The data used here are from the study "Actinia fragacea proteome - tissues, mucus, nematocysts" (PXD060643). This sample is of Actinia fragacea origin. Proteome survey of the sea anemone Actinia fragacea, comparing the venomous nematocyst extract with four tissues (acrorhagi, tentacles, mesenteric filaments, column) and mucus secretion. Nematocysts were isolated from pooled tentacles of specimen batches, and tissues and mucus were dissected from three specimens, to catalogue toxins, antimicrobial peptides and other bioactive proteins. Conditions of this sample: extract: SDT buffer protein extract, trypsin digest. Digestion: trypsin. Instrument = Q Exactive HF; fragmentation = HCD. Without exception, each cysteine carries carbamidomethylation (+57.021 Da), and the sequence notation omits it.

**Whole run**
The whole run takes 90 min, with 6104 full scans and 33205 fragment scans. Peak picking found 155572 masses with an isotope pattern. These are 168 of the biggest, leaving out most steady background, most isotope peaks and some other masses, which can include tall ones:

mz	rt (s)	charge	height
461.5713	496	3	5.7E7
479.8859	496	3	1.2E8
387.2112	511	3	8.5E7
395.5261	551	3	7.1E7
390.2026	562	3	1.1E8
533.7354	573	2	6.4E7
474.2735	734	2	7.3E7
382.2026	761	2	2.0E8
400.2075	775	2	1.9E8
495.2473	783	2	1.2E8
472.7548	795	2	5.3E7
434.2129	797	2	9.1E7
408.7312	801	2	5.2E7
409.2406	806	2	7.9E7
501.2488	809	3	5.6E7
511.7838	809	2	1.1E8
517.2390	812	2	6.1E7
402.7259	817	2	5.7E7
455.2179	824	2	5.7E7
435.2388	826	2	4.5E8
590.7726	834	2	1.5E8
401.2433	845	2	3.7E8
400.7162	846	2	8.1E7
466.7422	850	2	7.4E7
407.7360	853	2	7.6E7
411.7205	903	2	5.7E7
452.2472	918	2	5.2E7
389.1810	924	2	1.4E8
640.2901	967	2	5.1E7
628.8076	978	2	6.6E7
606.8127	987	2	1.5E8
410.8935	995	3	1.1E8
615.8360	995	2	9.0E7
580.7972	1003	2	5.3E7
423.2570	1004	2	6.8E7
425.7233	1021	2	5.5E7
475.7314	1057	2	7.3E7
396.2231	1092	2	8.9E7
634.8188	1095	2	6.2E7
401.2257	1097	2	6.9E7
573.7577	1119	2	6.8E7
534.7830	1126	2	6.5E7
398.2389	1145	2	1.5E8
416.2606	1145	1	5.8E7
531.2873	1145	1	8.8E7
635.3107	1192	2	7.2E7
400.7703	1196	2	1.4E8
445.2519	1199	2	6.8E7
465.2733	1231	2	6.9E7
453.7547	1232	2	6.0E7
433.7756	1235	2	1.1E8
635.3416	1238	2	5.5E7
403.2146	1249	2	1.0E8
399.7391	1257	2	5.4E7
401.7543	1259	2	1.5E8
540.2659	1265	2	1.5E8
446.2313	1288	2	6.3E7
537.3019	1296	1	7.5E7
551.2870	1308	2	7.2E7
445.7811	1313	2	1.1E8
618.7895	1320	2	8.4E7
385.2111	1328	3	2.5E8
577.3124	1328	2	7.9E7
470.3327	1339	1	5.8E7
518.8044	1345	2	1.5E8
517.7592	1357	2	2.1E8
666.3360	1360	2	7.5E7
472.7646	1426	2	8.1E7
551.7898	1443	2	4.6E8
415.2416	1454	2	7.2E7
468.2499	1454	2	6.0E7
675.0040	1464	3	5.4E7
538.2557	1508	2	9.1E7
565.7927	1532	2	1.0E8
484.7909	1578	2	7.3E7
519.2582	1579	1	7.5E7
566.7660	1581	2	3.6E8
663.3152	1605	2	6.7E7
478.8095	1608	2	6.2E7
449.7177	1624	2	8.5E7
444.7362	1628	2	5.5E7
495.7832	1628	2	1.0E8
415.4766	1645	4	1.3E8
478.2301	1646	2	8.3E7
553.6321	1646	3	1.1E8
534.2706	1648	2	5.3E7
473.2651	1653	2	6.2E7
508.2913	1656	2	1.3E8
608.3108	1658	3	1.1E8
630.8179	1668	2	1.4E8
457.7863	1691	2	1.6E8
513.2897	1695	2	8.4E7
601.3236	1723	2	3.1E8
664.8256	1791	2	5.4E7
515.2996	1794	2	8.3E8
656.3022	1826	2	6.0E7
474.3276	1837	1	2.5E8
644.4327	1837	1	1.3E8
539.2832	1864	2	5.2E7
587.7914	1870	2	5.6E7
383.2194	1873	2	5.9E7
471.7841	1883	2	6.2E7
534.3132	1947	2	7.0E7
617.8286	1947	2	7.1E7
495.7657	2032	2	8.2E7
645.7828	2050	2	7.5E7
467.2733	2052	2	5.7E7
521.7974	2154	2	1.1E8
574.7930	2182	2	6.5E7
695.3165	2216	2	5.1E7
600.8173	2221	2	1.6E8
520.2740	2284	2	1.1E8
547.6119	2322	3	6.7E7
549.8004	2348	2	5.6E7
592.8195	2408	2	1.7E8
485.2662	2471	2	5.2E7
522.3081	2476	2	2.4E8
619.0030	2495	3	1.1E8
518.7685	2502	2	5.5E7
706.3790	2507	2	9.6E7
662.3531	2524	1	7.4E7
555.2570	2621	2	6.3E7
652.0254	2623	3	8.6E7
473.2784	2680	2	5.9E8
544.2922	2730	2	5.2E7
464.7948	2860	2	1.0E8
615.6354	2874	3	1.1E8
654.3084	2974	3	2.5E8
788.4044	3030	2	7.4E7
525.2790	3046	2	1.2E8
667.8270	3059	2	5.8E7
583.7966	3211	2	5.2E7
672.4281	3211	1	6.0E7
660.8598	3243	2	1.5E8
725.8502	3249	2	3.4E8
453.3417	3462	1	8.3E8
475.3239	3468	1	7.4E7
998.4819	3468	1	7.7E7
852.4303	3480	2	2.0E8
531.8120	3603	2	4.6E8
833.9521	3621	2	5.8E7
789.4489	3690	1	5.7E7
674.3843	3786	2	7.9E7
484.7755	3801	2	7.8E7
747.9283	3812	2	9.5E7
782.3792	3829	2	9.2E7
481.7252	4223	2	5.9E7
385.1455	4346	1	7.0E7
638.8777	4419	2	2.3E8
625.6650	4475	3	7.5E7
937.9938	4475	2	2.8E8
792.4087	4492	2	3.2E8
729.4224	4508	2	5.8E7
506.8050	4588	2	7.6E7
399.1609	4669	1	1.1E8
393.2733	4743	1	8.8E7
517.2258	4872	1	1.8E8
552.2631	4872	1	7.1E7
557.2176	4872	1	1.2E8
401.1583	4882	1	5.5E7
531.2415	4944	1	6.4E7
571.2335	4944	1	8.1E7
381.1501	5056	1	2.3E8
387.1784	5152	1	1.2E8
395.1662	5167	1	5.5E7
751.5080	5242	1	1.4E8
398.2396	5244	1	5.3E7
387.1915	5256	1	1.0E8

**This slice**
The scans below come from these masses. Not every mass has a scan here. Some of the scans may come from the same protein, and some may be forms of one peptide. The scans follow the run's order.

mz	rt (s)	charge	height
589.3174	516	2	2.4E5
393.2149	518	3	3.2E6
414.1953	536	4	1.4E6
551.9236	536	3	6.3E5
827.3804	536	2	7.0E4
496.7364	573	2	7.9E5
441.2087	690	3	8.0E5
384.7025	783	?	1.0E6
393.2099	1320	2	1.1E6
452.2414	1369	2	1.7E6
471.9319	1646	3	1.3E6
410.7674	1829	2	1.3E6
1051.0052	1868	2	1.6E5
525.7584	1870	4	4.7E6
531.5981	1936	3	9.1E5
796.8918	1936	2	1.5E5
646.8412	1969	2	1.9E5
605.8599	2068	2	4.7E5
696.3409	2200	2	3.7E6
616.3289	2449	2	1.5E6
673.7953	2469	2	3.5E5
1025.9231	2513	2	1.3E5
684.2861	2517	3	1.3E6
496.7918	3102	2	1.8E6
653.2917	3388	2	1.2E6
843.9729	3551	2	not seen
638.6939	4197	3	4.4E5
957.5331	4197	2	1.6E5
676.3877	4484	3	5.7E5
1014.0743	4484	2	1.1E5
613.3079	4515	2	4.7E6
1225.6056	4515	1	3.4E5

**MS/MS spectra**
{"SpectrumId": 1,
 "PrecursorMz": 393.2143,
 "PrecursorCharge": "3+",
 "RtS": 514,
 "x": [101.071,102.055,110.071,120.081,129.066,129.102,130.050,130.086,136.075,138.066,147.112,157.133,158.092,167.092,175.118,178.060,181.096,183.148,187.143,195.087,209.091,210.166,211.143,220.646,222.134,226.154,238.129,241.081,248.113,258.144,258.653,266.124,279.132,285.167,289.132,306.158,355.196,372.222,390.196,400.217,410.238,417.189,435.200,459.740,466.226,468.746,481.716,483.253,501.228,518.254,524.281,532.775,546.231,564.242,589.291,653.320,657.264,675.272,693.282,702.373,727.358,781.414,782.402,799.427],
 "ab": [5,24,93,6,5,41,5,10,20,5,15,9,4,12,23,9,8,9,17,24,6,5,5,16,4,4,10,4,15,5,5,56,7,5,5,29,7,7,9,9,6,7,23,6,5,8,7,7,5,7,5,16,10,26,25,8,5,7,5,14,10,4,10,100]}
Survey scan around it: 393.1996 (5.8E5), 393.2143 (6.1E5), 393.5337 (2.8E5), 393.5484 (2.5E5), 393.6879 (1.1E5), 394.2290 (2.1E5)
Putative IDs: {"IAGHPLAQNEK": "near certain, 99%"}
Ions assigned:
| m/z | ion |
|---|---|
| 147.112 | y1 |
| 390.196 | y3 |
| 518.254 | y4 |
| 589.291 | y5 |
| 702.373 | y6 |
| 799.427 | y7 |
| 400.217 | y7^2 |
| 468.746 | y8^2 |
| 532.775 | y10^2 |
| 129.102 | y1-H2O |
| 130.086 | y1-NH3 |
| 258.144 | y2-H2O |
| 501.228 | y4-NH3 |
| 781.414 | y7-H2O |
| 782.402 | y7-NH3 |
| 459.740 | y8-H2O^2 |
| 157.133 | a2 |
| 266.124 | AGH internal |
| 410.238 | PLAQ internal |
| 524.281 | PLAQN internal |
| 653.320 | PLAQNE internal |
| 101.071 | immonium Q |
| 102.055 | immonium E |
| 110.071 | immonium H |

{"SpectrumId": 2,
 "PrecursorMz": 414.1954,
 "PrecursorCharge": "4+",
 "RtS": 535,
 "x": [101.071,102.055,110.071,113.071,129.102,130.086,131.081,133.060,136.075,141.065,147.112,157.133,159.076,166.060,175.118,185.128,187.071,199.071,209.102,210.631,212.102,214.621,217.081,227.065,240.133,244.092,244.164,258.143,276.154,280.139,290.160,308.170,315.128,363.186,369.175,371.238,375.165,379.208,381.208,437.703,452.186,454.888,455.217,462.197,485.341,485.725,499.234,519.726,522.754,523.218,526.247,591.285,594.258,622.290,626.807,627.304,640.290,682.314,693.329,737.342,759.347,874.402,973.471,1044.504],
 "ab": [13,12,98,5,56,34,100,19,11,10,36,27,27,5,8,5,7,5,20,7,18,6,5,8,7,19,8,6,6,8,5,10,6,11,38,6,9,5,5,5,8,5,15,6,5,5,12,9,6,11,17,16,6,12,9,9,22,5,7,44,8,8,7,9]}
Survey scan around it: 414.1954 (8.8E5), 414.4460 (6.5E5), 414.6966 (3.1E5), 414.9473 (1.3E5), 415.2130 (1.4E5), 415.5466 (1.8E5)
Putative IDs: {"SADQAHAVHPNYSEK": "near certain, 99%"}
Ions assigned:
| m/z | ion |
|---|---|
| 147.112 | y1 |
| 276.154 | y2 |
| 363.186 | y3 |
| 526.247 | y4 |
| 640.290 | y5 |
| 737.342 | y6 |
| 369.175 | y6^2 |
| 874.402 | y7 |
| 437.703 | y7^2 |
| 973.471 | y8 |
| 1044.504 | y9 |
| 522.754 | y9^2 |
| 591.285 | y10^2 |
| 626.807 | y11^2 |
| 499.234 | y13^3 |
| 159.076 | b2 |
| 129.102 | y1-H2O |
| 130.086 | y1-NH3 |
| 258.143 | y2-H2O |
| 682.314 | y12-NH3^2 |
| 141.065 | b2-H2O |
| 131.081 | a2 |
| 187.071 | AD internal |
| 199.071 | SE-H2O internal |
| 209.102 | AH internal |
| 212.102 | PN internal |
| 217.081 | SE internal |
| 244.092 | DQ internal |
| 280.139 | AHA internal |
| 308.170 | HAV internal |
| 315.128 | ADQ internal |
| 375.165 | PNY internal |
| 379.208 | AHAV internal |
| 452.186 | DQAH internal |
| 462.197 | PNYS internal |
| 101.071 | immonium Q |
| 102.055 | immonium E |
| 110.071 | immonium H |
| 136.075 | immonium Y |
| 627.304 | y11^2 isotope |

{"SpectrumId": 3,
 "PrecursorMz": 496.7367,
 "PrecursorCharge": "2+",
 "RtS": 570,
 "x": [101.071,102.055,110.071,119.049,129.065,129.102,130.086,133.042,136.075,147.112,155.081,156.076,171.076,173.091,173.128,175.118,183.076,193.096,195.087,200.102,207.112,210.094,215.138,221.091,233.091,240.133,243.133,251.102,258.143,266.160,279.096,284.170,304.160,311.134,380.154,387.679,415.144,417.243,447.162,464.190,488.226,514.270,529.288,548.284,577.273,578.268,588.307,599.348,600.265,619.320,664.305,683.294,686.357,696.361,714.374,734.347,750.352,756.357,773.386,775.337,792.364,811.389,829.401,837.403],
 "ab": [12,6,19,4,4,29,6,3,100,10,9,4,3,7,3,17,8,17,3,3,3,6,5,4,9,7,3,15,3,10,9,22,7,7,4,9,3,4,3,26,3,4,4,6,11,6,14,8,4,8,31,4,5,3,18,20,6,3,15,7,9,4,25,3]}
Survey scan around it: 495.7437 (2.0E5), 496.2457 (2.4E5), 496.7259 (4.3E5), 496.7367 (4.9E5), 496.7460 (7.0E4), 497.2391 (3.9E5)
Putative IDs: {"YDDTTIHK": "near certain, 99%"}
Ions assigned:
| m/z | ion |
|---|---|
| 147.112 | y1 |
| 284.170 | y2 |
| 599.348 | y5 |
| 714.374 | y6 |
| 829.401 | y7 |
| 279.096 | b2 |
| 129.102 | y1-H2O |
| 130.086 | y1-NH3 |
| 266.160 | y2-H2O |
| 696.361 | y6-H2O |
| 811.389 | y7-H2O |
| 251.102 | a2 |
| 488.226 | p-NH3^2 |
| 110.071 | immonium H |
| 136.075 | immonium Y |

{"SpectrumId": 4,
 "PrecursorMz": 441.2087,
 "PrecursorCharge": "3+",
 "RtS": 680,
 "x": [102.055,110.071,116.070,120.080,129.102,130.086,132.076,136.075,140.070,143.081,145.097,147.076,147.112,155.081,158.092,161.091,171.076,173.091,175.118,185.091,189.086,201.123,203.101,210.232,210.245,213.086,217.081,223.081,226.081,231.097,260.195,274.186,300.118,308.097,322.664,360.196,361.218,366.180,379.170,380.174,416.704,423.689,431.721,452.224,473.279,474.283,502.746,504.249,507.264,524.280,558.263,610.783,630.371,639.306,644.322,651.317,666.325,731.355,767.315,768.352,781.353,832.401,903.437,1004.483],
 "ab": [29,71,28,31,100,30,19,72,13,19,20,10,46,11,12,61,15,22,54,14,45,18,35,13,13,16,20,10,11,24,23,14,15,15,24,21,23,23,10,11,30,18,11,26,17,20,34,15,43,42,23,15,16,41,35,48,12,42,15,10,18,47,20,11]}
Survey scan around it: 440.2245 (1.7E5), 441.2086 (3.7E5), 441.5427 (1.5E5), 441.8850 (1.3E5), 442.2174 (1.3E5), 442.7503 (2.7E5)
Putative IDs: {"TSETATSHFNAR": "near certain, 99%"}
Ions assigned:
| m/z | ion |
|---|---|
| 175.118 | y1 |
| 360.196 | y3 |
| 507.264 | y4 |
| 644.322 | y5 |
| 322.664 | y5^2 |
| 731.355 | y6 |
| 366.180 | y6^2 |
| 832.401 | y7 |
| 416.704 | y7^2 |
| 903.437 | y8 |
| 452.224 | y8^2 |
| 1004.483 | y9 |
| 502.746 | y9^2 |
| 610.783 | y11^2 |
| 189.086 | b2 |
| 158.092 | y1-NH3 |
| 558.263 | y10-H2O^2 |
| 171.076 | b2-H2O |
| 300.118 | b3-H2O |
| 161.091 | a2 |
| 145.097 | TA-CO internal |
| 155.081 | TA-H2O internal |
| 173.091 | TA internal |
| 203.101 | ET-CO internal |
| 213.086 | ET-H2O internal |
| 217.081 | SE internal |
| 231.097 | ET internal |
| 102.055 | immonium E |
| 110.071 | immonium H |
| 120.080 | immonium F |

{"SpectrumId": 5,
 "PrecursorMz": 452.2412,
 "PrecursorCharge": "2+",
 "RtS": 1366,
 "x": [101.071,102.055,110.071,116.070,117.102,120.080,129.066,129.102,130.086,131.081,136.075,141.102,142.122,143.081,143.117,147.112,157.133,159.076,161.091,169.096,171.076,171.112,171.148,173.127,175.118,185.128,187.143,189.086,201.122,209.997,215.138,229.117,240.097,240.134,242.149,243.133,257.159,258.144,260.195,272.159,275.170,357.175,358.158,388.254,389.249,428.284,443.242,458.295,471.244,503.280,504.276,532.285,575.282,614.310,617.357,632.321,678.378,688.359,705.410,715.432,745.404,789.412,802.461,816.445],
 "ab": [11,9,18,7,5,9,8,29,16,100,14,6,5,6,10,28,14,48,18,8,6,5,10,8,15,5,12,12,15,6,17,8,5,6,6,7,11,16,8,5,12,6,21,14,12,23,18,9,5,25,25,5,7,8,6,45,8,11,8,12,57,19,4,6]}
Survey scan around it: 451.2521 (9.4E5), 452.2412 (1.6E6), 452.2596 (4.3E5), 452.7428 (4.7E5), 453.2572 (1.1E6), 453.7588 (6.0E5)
Putative IDs: {"SALEDLQK": "near certain, 99%"}
Ions assigned:
| m/z | ion |
|---|---|
| 147.112 | y1 |
| 275.170 | y2 |
| 388.254 | y3 |
| 503.280 | y4 |
| 632.321 | y5 |
| 745.404 | y6 |
| 816.445 | y7 |
| 159.076 | b2 |
| 272.159 | b3 |
| 129.102 | y1-H2O |
| 130.086 | y1-NH3 |
| 257.159 | y2-H2O |
| 258.144 | y2-NH3 |
| 614.310 | y5-H2O |
| 131.081 | a2 |
| 157.133 | AL-CO internal |
| 185.128 | AL internal |
| 201.122 | DL-CO internal |
| 215.138 | LE-CO internal |
| 229.117 | DL internal |
| 242.149 | LQ internal |
| 243.133 | LE internal |
| 357.175 | DLQ internal |
| 358.158 | LED internal |
| 471.244 | LEDL internal |
| 101.071 | immonium Q |
| 102.055 | immonium E |

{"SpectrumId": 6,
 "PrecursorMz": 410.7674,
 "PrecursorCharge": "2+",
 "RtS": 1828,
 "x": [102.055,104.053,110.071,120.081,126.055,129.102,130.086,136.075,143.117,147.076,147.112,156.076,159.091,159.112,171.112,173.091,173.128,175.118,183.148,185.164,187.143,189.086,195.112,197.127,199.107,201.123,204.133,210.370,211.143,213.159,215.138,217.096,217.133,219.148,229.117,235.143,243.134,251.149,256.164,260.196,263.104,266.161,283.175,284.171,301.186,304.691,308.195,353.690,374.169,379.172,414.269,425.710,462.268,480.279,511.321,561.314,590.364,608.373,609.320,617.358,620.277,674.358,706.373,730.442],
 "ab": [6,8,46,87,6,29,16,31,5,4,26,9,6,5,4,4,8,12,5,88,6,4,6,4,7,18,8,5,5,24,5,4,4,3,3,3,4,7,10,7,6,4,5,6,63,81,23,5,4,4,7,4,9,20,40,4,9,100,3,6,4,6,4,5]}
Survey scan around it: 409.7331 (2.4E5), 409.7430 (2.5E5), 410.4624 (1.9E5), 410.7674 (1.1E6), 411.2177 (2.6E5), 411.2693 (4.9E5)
Putative IDs: {"IVPPLPGK": "near certain, 99%"}
Ions assigned:
| m/z | ion |
|---|---|
| 147.112 | y1 |
| 204.133 | y2 |
| 301.186 | y3 |
| 414.269 | y4 |
| 511.321 | y5 |
| 256.164 | y5^2 |
| 608.373 | y6 |
| 304.691 | y6^2 |
| 213.159 | b2 |
| 129.102 | y1-H2O |
| 130.086 | y1-NH3 |
| 283.175 | y3-H2O |
| 185.164 | a2 |
| 183.148 | PL-CO internal |
| 195.112 | PP internal |
| 197.127 | VP internal |
| 211.143 | PL internal |
| 308.195 | PPL internal |
| 462.268 | PPLPG internal |

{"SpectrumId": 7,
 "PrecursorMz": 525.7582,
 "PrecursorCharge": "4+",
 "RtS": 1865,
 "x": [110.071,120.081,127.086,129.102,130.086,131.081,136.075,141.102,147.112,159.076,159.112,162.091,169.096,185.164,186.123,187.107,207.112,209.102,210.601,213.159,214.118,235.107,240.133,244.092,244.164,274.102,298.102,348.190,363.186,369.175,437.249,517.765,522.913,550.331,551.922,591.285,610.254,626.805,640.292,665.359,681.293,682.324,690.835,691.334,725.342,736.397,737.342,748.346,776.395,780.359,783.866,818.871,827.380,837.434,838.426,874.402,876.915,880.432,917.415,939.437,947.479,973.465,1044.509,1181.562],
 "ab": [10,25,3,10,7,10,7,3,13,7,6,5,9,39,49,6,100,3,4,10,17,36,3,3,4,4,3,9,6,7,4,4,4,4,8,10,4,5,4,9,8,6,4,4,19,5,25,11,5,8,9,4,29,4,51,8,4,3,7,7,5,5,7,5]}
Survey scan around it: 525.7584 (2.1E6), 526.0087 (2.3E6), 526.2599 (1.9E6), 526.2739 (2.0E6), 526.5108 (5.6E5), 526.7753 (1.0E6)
Relative to scan 2, this peptide measures about 446.25 Da heavier. Recurring here: scan 2's y5, y6, y6^2, y7, y8, y9, y10^2 and y11^2.
Putative IDs: {"SFLVSADQAHAVHPNYSEK": "near certain, 99%"}
Ions assigned:
| m/z | ion |
|---|---|
| 147.112 | y1 |
| 363.186 | y3 |
| 640.292 | y5 |
| 737.342 | y6 |
| 369.175 | y6^2 |
| 874.402 | y7 |
| 973.465 | y8 |
| 1044.509 | y9 |
| 1181.562 | y10 |
| 591.285 | y10^2 |
| 626.805 | y11^2 |
| 690.835 | y12^2 |
| 748.346 | y13^2 |
| 783.866 | y14^2 |
| 522.913 | y14^3 |
| 827.380 | y15^2 |
| 551.922 | y15^3 |
| 876.915 | y16^2 |
| 235.107 | b2 |
| 348.190 | b3 |
| 129.102 | y1-H2O |
| 130.086 | y1-NH3 |
| 682.324 | y12-NH3^2 |
| 818.871 | y15-NH3^2 |
| 207.112 | a2 |
| 131.081 | SA-CO internal |
| 159.076 | SA internal |
| 159.112 | VS-CO internal |
| 169.096 | VS-H2O internal |
| 185.164 | LV-CO internal |
| 187.107 | VS internal |
| 209.102 | AH internal |
| 213.159 | LV internal |
| 244.092 | DQ internal |
| 274.102 | SAD internal |
| 110.071 | immonium H |
| 120.081 | immonium F |
| 136.075 | immonium Y |
| 691.334 | y12^2 isotope |

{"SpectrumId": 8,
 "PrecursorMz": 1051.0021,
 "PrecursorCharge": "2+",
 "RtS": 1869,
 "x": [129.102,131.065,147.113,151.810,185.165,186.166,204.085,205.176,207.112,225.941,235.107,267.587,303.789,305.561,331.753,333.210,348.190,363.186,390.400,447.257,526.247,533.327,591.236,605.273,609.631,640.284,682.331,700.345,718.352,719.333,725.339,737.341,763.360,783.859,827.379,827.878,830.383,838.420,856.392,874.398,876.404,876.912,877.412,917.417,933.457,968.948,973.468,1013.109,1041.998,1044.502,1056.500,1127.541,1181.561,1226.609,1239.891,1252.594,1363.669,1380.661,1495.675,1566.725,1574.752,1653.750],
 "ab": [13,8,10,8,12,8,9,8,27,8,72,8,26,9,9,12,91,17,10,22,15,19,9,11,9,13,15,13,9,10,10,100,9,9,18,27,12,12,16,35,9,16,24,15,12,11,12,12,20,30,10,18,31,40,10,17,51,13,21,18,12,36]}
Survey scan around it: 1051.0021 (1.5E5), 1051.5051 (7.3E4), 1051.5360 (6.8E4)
Putative IDs: {"SFLVSADQAHAVHPNYSEK picked at isotope +1": "very likely, 90%"}
Ions assigned:
| m/z | ion |
|---|---|
| 147.113 | y1 |
| 363.186 | y3 |
| 526.247 | y4 |
| 640.284 | y5 |
| 737.341 | y6 |
| 874.398 | y7 |
| 973.468 | y8 |
| 1044.502 | y9 |
| 1181.561 | y10 |
| 1252.594 | y11 |
| 1380.661 | y12 |
| 1495.675 | y13 |
| 1566.725 | y14 |
| 783.859 | y14^2 |
| 1653.750 | y15 |
| 827.379 | y15^2 |
| 876.912 | y16^2 |
| 933.457 | y17^2 |
| 235.107 | b2 |
| 348.190 | b3 |
| 447.257 | b4 |
| 1056.500 | b10 |
| 1127.541 | b11 |
| 1226.609 | b12 |
| 1363.669 | b13 |
| 682.331 | b13^2 |
| 1574.752 | b15 |
| 129.102 | y1-H2O |
| 719.333 | y6-H2O |
| 856.392 | y7-H2O |
| 968.948 | b18-NH3^2 |
| 207.112 | a2 |
| 1041.998 | p-NH3^2 |
| 591.236 | PNYSE internal |
| 827.878 | y15^2 isotope |
| 877.412 | y16^2 isotope |

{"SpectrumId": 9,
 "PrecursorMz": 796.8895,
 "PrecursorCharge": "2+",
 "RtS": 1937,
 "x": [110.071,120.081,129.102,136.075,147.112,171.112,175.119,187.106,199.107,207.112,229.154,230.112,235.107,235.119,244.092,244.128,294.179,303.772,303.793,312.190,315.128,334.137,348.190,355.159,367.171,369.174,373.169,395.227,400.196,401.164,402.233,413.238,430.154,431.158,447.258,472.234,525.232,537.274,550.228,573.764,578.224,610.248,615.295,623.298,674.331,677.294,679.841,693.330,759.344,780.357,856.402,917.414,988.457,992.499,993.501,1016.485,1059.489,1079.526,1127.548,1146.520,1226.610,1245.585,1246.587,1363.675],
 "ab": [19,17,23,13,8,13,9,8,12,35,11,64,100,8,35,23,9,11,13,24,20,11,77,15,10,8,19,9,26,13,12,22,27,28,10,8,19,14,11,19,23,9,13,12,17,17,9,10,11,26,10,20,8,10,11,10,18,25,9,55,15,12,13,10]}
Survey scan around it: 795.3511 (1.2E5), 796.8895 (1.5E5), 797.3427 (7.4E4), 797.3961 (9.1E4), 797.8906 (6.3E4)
Compared with scan 7, the neutral mass is about 507.24 Da lighter. The peaks in common include scan 7's b2 and b3. Moved by the same mass, divided by the ion's charge: that scan's y7 to 367.171 (y3 here), y9 to 537.274 (y5 here), y10 to 674.331 (y6 here), y15^2 to 573.764 (y11^2 here), y16^2 to 623.298 (y12^2 here).
Putative IDs: {"SFLVSADQAHAVHPN": "near certain, 99%"}
Ions assigned:
| m/z | ion |
|---|---|
| 230.112 | y2 |
| 367.171 | y3 |
| 537.274 | y5 |
| 674.331 | y6 |
| 988.457 | y9 |
| 1059.489 | y10 |
| 1146.520 | y11 |
| 573.764 | y11^2 |
| 1245.585 | y12 |
| 623.298 | y12^2 |
| 679.841 | y13^2 |
| 235.107 | b2 |
| 348.190 | b3 |
| 447.258 | b4 |
| 1127.548 | b11 |
| 1226.610 | b12 |
| 1363.675 | b13 |
| 856.402 | y8-NH3 |
| 207.112 | a2 |
| 171.112 | AV internal |
| 187.106 | VS internal |
| 235.119 | HP internal |
| 244.092 | DQ internal |
| 315.128 | ADQ internal |
| 373.169 | VSAD internal |
| 110.071 | immonium H |
| 120.081 | immonium F |
| 1246.587 | y12 isotope |

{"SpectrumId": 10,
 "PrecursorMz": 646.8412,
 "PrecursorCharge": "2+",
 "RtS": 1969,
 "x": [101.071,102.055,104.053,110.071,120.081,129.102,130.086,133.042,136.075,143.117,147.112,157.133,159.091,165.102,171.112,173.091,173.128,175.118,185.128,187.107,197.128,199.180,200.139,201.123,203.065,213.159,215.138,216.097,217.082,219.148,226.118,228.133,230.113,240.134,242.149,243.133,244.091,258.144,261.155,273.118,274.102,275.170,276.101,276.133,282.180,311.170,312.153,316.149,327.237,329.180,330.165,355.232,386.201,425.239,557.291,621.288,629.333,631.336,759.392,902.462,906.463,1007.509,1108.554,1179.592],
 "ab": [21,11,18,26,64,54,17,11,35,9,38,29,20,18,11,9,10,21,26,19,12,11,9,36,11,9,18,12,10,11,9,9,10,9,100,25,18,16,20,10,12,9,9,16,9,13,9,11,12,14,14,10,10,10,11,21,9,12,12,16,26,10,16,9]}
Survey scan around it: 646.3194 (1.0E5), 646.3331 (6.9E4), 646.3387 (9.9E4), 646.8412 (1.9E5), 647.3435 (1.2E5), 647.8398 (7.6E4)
Putative IDs: {"LATTFQEQLNK": "near certain, 99%"}
Ions assigned:
| m/z | ion |
|---|---|
| 147.112 | y1 |
| 261.155 | y2 |
| 631.336 | y5 |
| 759.392 | y6 |
| 906.463 | y7 |
| 1007.509 | y8 |
| 1108.554 | y9 |
| 1179.592 | y10 |
| 185.128 | b2 |
| 129.102 | y1-H2O |
| 130.086 | y1-NH3 |
| 157.133 | a2 |
| 101.071 | immonium Q |
| 102.055 | immonium E |
| 120.081 | immonium F |

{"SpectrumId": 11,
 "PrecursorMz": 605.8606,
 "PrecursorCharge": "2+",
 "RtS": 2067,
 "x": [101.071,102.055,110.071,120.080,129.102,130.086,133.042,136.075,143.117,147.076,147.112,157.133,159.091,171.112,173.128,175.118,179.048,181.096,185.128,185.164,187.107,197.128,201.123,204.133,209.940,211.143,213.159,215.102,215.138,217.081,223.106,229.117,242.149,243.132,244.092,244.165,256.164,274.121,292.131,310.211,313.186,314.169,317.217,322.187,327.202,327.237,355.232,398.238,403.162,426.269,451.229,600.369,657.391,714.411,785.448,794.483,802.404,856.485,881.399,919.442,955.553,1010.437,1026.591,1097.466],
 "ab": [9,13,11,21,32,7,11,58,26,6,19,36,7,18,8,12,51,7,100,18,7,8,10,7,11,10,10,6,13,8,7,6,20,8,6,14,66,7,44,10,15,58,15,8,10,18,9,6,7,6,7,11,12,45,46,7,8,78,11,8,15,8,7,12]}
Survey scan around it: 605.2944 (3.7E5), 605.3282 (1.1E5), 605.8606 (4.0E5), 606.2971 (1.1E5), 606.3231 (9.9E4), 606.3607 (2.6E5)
Putative IDs: {"LAAVAAGGPSVGIK": "near certain, 99%"}
Ions assigned:
| m/z | ion |
|---|---|
| 147.112 | y1 |
| 317.217 | y3 |
| 600.369 | y6 |
| 657.391 | y7 |
| 714.411 | y8 |
| 785.448 | y9 |
| 856.485 | y10 |
| 955.553 | y11 |
| 1026.591 | y12 |
| 185.128 | b2 |
| 256.164 | b3 |
| 355.232 | b4 |
| 426.269 | b5 |
| 129.102 | y1-H2O |
| 130.086 | y1-NH3 |
| 157.133 | a2 |
| 327.237 | a4 |
| 242.149 | AAV internal |
| 313.186 | AAVA internal |

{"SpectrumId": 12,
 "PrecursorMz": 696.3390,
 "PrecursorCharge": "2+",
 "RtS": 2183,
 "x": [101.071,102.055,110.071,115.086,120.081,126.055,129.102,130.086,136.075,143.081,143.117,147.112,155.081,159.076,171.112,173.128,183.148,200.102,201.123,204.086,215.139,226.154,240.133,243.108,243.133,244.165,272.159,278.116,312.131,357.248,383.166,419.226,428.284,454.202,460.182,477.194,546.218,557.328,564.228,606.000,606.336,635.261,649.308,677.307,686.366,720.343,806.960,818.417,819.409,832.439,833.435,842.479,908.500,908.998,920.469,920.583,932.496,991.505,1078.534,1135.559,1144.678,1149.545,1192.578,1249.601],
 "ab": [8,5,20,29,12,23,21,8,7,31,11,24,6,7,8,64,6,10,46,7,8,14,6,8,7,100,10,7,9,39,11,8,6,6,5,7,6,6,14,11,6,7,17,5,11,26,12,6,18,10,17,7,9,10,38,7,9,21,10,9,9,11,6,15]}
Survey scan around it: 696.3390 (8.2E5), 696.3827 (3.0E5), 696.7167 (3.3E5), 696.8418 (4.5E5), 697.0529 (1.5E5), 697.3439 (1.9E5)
Putative IDs: {"AAGGGSASFEEAIPK": "near certain, 99%"}
Ions assigned:
| m/z | ion |
|---|---|
| 147.112 | y1 |
| 244.165 | y2 |
| 357.248 | y3 |
| 428.284 | y4 |
| 557.328 | y5 |
| 686.366 | y6 |
| 833.435 | y7 |
| 920.469 | y8 |
| 991.505 | y9 |
| 1078.534 | y10 |
| 1135.559 | y11 |
| 1192.578 | y12 |
| 1249.601 | y13 |
| 143.081 | b2 |
| 200.102 | b3 |
| 129.102 | y1-H2O |
| 130.086 | y1-NH3 |
| 226.154 | y2-H2O |
| 383.166 | b6-H2O |
| 454.202 | b7-H2O |
| 115.086 | a2 |
| 159.076 | SA internal |
| 243.108 | AGGG internal |
| 477.194 | FEEA internal |
| 102.055 | immonium E |
| 120.081 | immonium F |

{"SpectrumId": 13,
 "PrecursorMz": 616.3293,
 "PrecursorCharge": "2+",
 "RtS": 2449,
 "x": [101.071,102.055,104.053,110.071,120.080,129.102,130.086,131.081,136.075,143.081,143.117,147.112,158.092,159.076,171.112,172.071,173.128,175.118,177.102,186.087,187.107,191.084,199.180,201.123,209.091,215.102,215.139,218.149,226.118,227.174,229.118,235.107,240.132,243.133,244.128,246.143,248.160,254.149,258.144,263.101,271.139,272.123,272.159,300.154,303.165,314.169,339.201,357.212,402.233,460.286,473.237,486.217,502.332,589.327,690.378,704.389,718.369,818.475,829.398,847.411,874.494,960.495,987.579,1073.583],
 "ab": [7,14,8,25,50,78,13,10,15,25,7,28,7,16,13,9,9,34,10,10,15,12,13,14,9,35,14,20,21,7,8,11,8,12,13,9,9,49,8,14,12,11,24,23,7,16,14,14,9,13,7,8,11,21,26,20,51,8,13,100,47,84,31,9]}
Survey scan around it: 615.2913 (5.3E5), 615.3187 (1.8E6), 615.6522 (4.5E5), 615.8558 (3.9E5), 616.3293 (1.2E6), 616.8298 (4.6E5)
Putative IDs: {"ASILEEETLAR": "near certain, 99%"}
Ions assigned:
| m/z | ion |
|---|---|
| 175.118 | y1 |
| 460.286 | y4 |
| 589.327 | y5 |
| 718.369 | y6 |
| 847.411 | y7 |
| 960.495 | y8 |
| 1073.583 | y9 |
| 159.076 | b2 |
| 272.159 | b3 |
| 158.092 | y1-NH3 |
| 829.398 | y7-H2O |
| 254.149 | b3-H2O |
| 131.081 | a2 |
| 102.055 | immonium E |

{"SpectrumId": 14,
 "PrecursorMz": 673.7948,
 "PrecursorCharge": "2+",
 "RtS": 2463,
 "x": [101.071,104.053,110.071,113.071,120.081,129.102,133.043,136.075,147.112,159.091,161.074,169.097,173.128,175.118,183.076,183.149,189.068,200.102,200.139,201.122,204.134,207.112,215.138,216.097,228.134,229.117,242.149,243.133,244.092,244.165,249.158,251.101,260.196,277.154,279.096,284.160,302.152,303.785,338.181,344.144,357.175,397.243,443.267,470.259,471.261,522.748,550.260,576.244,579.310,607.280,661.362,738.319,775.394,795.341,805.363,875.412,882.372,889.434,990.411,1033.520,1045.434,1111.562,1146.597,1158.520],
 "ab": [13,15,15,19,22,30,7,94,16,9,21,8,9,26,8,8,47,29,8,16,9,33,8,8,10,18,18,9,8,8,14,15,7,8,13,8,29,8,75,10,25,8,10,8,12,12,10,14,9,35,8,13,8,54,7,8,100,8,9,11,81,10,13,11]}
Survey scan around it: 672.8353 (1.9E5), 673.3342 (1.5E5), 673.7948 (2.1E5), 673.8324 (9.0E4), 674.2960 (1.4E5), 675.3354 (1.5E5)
Putative IDs: {"GMIYSGMGPDYR": "near certain, 99%"}
Ions assigned:
| m/z | ion |
|---|---|
| 175.118 | y1 |
| 338.181 | y2 |
| 550.260 | y4 |
| 607.280 | y5 |
| 738.319 | y6 |
| 795.341 | y7 |
| 882.372 | y8 |
| 1045.434 | y9 |
| 1158.520 | y10 |
| 189.068 | b2 |
| 302.152 | b3 |
| 161.074 | a2 |
| 249.158 | IY-CO internal |
| 251.101 | YS internal |
| 277.154 | IY internal |
| 279.096 | DY internal |
| 104.053 | immonium M |
| 136.075 | immonium Y |

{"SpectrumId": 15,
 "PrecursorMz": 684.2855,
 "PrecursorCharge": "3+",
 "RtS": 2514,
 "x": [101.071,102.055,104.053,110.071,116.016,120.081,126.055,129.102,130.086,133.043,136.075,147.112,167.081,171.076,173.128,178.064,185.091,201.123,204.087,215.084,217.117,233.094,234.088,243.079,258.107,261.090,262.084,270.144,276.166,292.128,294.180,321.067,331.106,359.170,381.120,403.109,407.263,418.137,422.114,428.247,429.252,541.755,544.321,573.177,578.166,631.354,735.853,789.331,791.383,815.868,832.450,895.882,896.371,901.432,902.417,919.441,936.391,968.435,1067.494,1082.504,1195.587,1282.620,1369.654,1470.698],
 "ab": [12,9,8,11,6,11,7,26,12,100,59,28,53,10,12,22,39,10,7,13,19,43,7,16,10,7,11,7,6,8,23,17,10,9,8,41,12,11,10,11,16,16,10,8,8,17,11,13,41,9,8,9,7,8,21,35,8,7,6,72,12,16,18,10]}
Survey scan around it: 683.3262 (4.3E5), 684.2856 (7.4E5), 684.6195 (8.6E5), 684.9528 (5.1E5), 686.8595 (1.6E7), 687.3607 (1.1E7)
Putative IDs: {"EMCCTSSIYQCSHLFK": "near certain, 99%"}
Ions assigned:
| m/z | ion |
|---|---|
| 147.112 | y1 |
| 294.180 | y2 |
| 407.263 | y3 |
| 544.321 | y4 |
| 631.354 | y5 |
| 791.383 | y6 |
| 919.441 | y7 |
| 1082.504 | y8 |
| 541.755 | y8^2 |
| 1195.587 | y9 |
| 1282.620 | y10 |
| 1369.654 | y11 |
| 1470.698 | y12 |
| 735.853 | y12^2 |
| 815.868 | y13^2 |
| 895.882 | y14^2 |
| 261.090 | b2 |
| 129.102 | y1-H2O |
| 130.086 | y1-NH3 |
| 901.432 | y7-H2O |
| 902.417 | y7-NH3 |
| 243.079 | b2-H2O |
| 403.109 | b3-H2O |
| 102.055 | a1 |
| 233.094 | a2 |
| 173.128 | SI-CO internal |
| 201.123 | SI internal |
| 234.088 | CT-CO internal |
| 262.084 | CT internal |
| 292.128 | YQ internal |
| 321.067 | CC internal |
| 422.114 | CCT internal |
| 101.071 | immonium Q |
| 104.053 | immonium M |
| 110.071 | immonium H |
| 120.081 | immonium F |
| 133.043 | immonium C(cam) |
| 136.075 | immonium Y |

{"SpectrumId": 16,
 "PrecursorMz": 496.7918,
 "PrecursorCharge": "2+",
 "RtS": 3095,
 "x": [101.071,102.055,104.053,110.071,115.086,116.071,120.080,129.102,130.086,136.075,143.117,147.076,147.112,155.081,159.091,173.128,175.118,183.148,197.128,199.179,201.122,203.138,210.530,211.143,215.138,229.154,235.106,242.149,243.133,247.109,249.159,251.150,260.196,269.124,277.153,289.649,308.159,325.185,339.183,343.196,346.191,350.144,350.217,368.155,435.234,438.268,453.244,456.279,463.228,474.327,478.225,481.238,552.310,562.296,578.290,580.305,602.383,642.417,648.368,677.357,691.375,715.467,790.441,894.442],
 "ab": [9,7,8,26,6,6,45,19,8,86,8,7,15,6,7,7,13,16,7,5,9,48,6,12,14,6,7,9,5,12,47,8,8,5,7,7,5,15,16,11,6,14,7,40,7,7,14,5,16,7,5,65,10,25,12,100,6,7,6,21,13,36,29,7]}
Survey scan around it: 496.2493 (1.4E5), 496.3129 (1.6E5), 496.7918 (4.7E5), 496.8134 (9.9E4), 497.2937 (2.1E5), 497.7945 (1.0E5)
Putative IDs: {"ETHLVPILA": "near certain, 98%"}
Ions assigned:
| m/z | ion |
|---|---|
| 203.138 | y2 |
| 368.155 | b3 |
| 481.238 | b4 |
| 580.305 | b5 |
| 677.357 | b6 |
| 339.183 | b6^2 |
| 790.441 | b7 |
| 350.144 | b3-H2O |
| 463.228 | b4-H2O |
| 562.296 | b5-H2O |
| 102.055 | a1 |
| 453.244 | a4 |
| 552.310 | a5 |
| 350.217 | HLV internal |
| 110.071 | immonium H |

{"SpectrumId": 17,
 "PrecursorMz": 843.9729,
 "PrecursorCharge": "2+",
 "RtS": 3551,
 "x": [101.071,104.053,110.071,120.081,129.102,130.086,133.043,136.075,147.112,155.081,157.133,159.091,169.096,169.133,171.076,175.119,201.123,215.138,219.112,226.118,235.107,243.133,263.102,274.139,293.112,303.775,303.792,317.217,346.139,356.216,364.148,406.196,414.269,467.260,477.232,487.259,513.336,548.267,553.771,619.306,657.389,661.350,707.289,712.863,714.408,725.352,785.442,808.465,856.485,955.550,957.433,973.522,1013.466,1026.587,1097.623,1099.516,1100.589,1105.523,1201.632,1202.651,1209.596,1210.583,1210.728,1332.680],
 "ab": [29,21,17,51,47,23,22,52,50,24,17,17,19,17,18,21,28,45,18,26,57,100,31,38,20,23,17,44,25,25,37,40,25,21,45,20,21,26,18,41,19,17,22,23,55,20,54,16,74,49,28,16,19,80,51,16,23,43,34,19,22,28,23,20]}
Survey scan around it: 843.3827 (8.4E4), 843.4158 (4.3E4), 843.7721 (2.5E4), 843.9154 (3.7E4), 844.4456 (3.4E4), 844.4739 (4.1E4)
Against scan 11, the neutral mass is about 476.22 Da heavier. Shared peaks include that scan's y1, y3, y7, y8, y9, y10, y11 and y12. Moved by the same mass: scan 11's b2 to 661.350 (b6 here).
Putative IDs: {"IEYALAAVAAGGPSVGIK": "near certain, 99%"}
Ions assigned:
| m/z | ion |
|---|---|
| 147.112 | y1 |
| 317.217 | y3 |
| 657.389 | y7 |
| 714.408 | y8 |
| 785.442 | y9 |
| 856.485 | y10 |
| 955.550 | y11 |
| 1026.587 | y12 |
| 1097.623 | y13 |
| 243.133 | b2 |
| 406.196 | b3 |
| 477.232 | b4 |
| 661.350 | b6 |
| 973.522 | b10 |
| 129.102 | y1-H2O |
| 130.086 | y1-NH3 |
| 215.138 | a2 |
| 155.081 | GP internal |
| 235.107 | YA internal |
| 293.112 | EY internal |
| 346.139 | EYA-H2O internal |
| 364.148 | EYA internal |
| 136.075 | immonium Y |

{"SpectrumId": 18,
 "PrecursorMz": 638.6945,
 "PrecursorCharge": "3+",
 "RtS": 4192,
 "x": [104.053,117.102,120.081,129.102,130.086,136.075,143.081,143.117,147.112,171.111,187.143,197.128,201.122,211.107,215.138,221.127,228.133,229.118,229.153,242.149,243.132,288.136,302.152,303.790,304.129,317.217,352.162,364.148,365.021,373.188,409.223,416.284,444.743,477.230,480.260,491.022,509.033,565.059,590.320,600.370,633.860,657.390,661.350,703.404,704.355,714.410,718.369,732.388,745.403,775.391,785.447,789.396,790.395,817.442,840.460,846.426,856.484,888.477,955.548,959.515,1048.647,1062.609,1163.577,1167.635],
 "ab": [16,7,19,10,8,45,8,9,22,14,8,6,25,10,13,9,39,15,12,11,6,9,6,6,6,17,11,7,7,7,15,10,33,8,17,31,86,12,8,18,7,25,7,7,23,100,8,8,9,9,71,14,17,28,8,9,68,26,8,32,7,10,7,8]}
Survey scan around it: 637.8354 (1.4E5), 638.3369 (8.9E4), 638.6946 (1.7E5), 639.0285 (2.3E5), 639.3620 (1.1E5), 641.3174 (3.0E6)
Relative to scan 17, the neutral mass is about 227.13 Da heavier. Recurring here: scan 17's y1, y3, y7, y8, y9, y10 and y11. Moved by the same mass: scan 17's b4 to 704.355 (b6 here), b6 to 888.477 (b8 here).
Putative IDs: {"VQIEYALAAVAAGGPSVGIK": "near certain, 99%"}
Ions assigned:
| m/z | ion |
|---|---|
| 147.112 | y1 |
| 317.217 | y3 |
| 416.284 | y4 |
| 600.370 | y6 |
| 657.390 | y7 |
| 714.410 | y8 |
| 785.447 | y9 |
| 856.484 | y10 |
| 955.548 | y11 |
| 228.133 | b2 |
| 704.355 | b6 |
| 817.442 | b7 |
| 888.477 | b8 |
| 959.515 | b9 |
| 129.102 | y1-H2O |
| 130.086 | y1-NH3 |
| 211.107 | b2-NH3 |
| 143.081 | AA internal |
| 143.117 | AV-CO internal |
| 171.111 | AV internal |
| 215.138 | IE-CO internal |
| 242.149 | QI internal |
| 243.132 | IE internal |
| 364.148 | EYA internal |
| 477.230 | IEYA internal |
| 136.075 | immonium Y |

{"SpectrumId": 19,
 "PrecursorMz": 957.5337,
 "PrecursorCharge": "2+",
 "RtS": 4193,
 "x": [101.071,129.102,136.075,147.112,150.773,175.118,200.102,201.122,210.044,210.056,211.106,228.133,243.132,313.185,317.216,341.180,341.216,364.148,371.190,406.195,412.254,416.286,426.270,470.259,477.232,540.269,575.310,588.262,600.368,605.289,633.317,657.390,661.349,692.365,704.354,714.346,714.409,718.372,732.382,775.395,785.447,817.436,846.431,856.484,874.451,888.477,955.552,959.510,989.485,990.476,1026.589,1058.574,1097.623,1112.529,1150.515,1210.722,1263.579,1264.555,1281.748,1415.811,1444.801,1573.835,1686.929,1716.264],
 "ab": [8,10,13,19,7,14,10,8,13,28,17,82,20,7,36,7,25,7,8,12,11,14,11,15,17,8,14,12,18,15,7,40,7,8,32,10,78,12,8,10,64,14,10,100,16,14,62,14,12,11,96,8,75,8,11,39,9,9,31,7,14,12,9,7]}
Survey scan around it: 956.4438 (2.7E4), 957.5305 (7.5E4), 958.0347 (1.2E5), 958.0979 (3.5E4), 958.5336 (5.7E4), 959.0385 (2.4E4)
Same neutral mass as scan 18, at another charge and at about the same time. Shared peaks include that scan's y3, y4, y6, y7, y8, y9, y10 and y11.
Putative IDs: {"VQIEYALAAVAAGGPSVGIK": "near certain, 99%"}
Ions assigned:
| m/z | ion |
|---|---|
| 147.112 | y1 |
| 317.216 | y3 |
| 416.286 | y4 |
| 600.368 | y6 |
| 657.390 | y7 |
| 714.409 | y8 |
| 785.447 | y9 |
| 856.484 | y10 |
| 955.552 | y11 |
| 1026.589 | y12 |
| 1097.623 | y13 |
| 1281.748 | y15 |
| 1444.801 | y16 |
| 1573.835 | y17 |
| 1686.929 | y18 |
| 228.133 | b2 |
| 341.216 | b3 |
| 470.259 | b4 |
| 633.317 | b5 |
| 704.354 | b6 |
| 817.436 | b7 |
| 888.477 | b8 |
| 959.510 | b9 |
| 1058.574 | b10 |
| 129.102 | y1-H2O |
| 211.106 | b2-NH3 |
| 200.102 | AAG internal |
| 243.132 | IE internal |
| 313.185 | AAVA internal |
| 341.180 | GPSV internal |
| 364.148 | EYA internal |
| 371.190 | QIE internal |
| 406.195 | IEY internal |
| 477.232 | IEYA internal |
| 101.071 | immonium Q |
| 136.075 | immonium Y |

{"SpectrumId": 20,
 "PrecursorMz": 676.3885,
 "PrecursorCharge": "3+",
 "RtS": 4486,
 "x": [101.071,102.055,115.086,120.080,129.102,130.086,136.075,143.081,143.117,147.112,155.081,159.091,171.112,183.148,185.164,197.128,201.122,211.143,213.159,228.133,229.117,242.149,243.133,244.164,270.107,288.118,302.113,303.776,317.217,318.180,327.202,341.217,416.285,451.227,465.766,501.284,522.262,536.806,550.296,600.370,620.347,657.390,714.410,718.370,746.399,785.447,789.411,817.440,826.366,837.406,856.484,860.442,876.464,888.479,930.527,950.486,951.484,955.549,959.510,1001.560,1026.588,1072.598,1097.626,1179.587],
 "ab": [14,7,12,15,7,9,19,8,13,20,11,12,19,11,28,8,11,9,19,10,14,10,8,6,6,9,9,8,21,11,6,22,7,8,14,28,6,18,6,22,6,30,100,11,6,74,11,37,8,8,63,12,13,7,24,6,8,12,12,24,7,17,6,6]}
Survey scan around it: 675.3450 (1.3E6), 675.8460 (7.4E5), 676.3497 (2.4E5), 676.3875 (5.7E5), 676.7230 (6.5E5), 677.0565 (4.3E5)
Compared with scan 18, this peptide measures about 113.08 Da heavier. The peaks in common include scan 18's y3, y4, y6, y7, y8, y9, y10 and y11. Shifted by that mass: that scan's b2 to 341.217 (b3 here), b6 to 817.440 (b7 here), b7 to 930.527 (b8 here), b8 to 1001.560 (b9 here), b9 to 1072.598 (b10 here).
Putative IDs: {"LVQIEYALAAVAAGGPSVGIK": "near certain, 99%"}
Ions assigned:
| m/z | ion |
|---|---|
| 147.112 | y1 |
| 317.217 | y3 |
| 416.285 | y4 |
| 600.370 | y6 |
| 657.390 | y7 |
| 714.410 | y8 |
| 785.447 | y9 |
| 856.484 | y10 |
| 955.549 | y11 |
| 1026.588 | y12 |
| 1097.626 | y13 |
| 213.159 | b2 |
| 341.217 | b3 |
| 746.399 | b6 |
| 817.440 | b7 |
| 930.527 | b8 |
| 1001.560 | b9 |
| 1072.598 | b10 |
| 129.102 | y1-H2O |
| 130.086 | y1-NH3 |
| 185.164 | a2 |
| 115.086 | AA-CO internal |
| 143.081 | AA internal |
| 143.117 | AV-CO internal |
| 155.081 | GP internal |
| 171.112 | AV internal |
| 228.133 | VQ internal |
| 242.149 | QI internal |
| 243.133 | IE internal |
| 327.202 | ALAA internal |
| 101.071 | immonium Q |
| 102.055 | immonium E |
| 136.075 | immonium Y |

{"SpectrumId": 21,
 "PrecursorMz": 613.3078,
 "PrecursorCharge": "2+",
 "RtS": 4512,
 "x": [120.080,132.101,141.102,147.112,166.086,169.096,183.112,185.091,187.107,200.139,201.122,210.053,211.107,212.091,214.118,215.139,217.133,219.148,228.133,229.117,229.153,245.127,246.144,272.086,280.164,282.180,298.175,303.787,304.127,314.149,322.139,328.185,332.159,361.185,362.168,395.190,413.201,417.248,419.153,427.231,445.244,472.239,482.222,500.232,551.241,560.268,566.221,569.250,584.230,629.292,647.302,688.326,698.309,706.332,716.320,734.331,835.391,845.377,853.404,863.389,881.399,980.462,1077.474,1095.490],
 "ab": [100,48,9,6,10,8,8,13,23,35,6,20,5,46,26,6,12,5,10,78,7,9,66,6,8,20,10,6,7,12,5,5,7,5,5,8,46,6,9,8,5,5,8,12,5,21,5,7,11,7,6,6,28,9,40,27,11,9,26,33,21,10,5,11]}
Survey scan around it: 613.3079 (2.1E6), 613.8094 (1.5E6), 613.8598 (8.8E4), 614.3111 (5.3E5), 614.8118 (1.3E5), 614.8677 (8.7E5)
Putative IDs: {"FPSIDSSFVNI": "near certain, 98%"}
Ions assigned:
| m/z | ion |
|---|---|
| 132.101 | y1 |
| 246.144 | y2 |
| 245.127 | b2 |
| 332.159 | b3 |
| 445.244 | b4 |
| 560.268 | b5 |
| 647.302 | b6 |
| 734.331 | b7 |
| 881.399 | b8 |
| 980.462 | b9 |
| 228.133 | y2-H2O |
| 229.117 | y2-NH3 |
| 328.185 | y3-NH3 |
| 314.149 | b3-H2O |
| 427.231 | b4-H2O |
| 629.292 | b6-H2O |
| 716.320 | b7-H2O |
| 863.389 | b8-H2O |
| 1077.474 | b10-NH3 |
| 217.133 | a2 |
| 417.248 | a4 |
| 706.332 | a7 |
| 853.404 | a8 |
| 183.112 | SI-H2O internal |
| 185.091 | PS internal |
| 201.122 | SI internal |
| 214.118 | VN internal |
| 280.164 | PSI-H2O internal |
| 298.175 | PSI internal |
| 304.127 | SSF-H2O internal |
| 322.139 | SSF internal |
| 361.185 | FVN internal |
| 413.201 | PSID internal |
| 500.232 | PSIDS internal |
| 120.080 | immonium F |

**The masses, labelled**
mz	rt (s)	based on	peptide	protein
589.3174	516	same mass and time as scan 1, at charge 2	IAGHPLAQNEK	Sorting nexin-3 (A0A6P8GYY9)
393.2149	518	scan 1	IAGHPLAQNEK	Sorting nexin-3 (A0A6P8GYY9)
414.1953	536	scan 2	SADQAHAVHPNYSEK	Aspartyl aminopeptidase (A0A6P8HRV8)
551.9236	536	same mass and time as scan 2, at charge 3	SADQAHAVHPNYSEK	Aspartyl aminopeptidase (A0A6P8HRV8)
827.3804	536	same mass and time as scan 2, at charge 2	SADQAHAVHPNYSEK	Aspartyl aminopeptidase (A0A6P8HRV8)
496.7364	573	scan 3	YDDTTIHK	Proteasome subunit alpha type (A0A6P8I685)
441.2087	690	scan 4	TSETATSHFNAR	Outer dynein arm protein 1-like (A0A6P8IKC0)
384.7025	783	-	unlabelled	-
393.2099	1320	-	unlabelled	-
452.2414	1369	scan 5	SALEDLQK	Outer dynein arm protein 1-like (A0A6P8IKC0)
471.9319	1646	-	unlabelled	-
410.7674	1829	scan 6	IVPPLPGK	Sorting nexin-3 (A0A6P8GYY9)
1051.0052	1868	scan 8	SFLVSADQAHAVHPNYSEK picked at isotope +1	Aspartyl aminopeptidase (A0A6P8HRV8)
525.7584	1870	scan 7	SFLVSADQAHAVHPNYSEK	Aspartyl aminopeptidase (A0A6P8HRV8)
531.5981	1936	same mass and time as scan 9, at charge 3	SFLVSADQAHAVHPN	Aspartyl aminopeptidase (A0A6P8HRV8)
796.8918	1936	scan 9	SFLVSADQAHAVHPN	Aspartyl aminopeptidase (A0A6P8HRV8)
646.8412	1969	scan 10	LATTFQEQLNK	Aspartyl aminopeptidase (A0A6P8HRV8)
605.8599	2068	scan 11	LAAVAAGGPSVGIK	Proteasome subunit alpha type (A0A6P8I685)
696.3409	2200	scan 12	AAGGGSASFEEAIPK	Aspartyl aminopeptidase (A0A6P8HRV8)
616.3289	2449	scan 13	ASILEEETLAR	Outer dynein arm protein 1-like (A0A6P8IKC0)
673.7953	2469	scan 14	GMIYSGMGPDYR	Proteasome subunit alpha type (A0A6P8I685)
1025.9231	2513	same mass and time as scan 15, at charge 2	EMCCTSSIYQCSHLFK	Aspartyl aminopeptidase (A0A6P8HRV8)
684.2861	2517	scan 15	EMCCTSSIYQCSHLFK	Aspartyl aminopeptidase (A0A6P8HRV8)
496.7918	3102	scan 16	ETHLVPILA	Aspartyl aminopeptidase (A0A6P8HRV8)
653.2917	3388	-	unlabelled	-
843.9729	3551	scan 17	IEYALAAVAAGGPSVGIK	Proteasome subunit alpha type (A0A6P8I685)
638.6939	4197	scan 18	VQIEYALAAVAAGGPSVGIK	Proteasome subunit alpha type (A0A6P8I685)
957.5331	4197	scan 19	VQIEYALAAVAAGGPSVGIK	Proteasome subunit alpha type (A0A6P8I685)
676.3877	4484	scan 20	LVQIEYALAAVAAGGPSVGIK	Proteasome subunit alpha type (A0A6P8I685)
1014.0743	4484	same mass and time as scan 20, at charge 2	LVQIEYALAAVAAGGPSVGIK	Proteasome subunit alpha type (A0A6P8I685)
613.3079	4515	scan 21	FPSIDSSFVNI	Aspartyl aminopeptidase (A0A6P8HRV8)
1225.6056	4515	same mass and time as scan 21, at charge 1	FPSIDSSFVNI	Aspartyl aminopeptidase (A0A6P8HRV8)

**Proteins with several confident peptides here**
- Scans 1 and 6: 2 peptides of Sorting nexin-3 (LOC116286972, A0A6P8GYY9, Actinia tenebrosa). These scans cover residues 93-100 and 134-144 of its 167 residues.
- Scans 2, 7, 8, 9, 10, 12, 15, 16 and 21: 8 peptides of Aspartyl aminopeptidase (LOC116295452, A0A6P8HRV8, Actinia tenebrosa). These scans cover residues 179-196, 329-362, 448-463 and 469-479 of its 479 residues.
- Scans 3, 11, 14, 17, 18, 19 and 20: 6 peptides of Proteasome subunit alpha type (LOC116299572, A0A6P8I685, Actinia tenebrosa). These scans cover residues 18-38, 56-63 and 72-83 of its 234 residues.
- Scans 4, 5 and 13: 3 peptides of Outer dynein arm protein 1-like (LOC116302271, A0A6P8IKC0, Actinia tenebrosa). These scans cover residues 202-213, 263-273 and 457-464 of its 543 residues.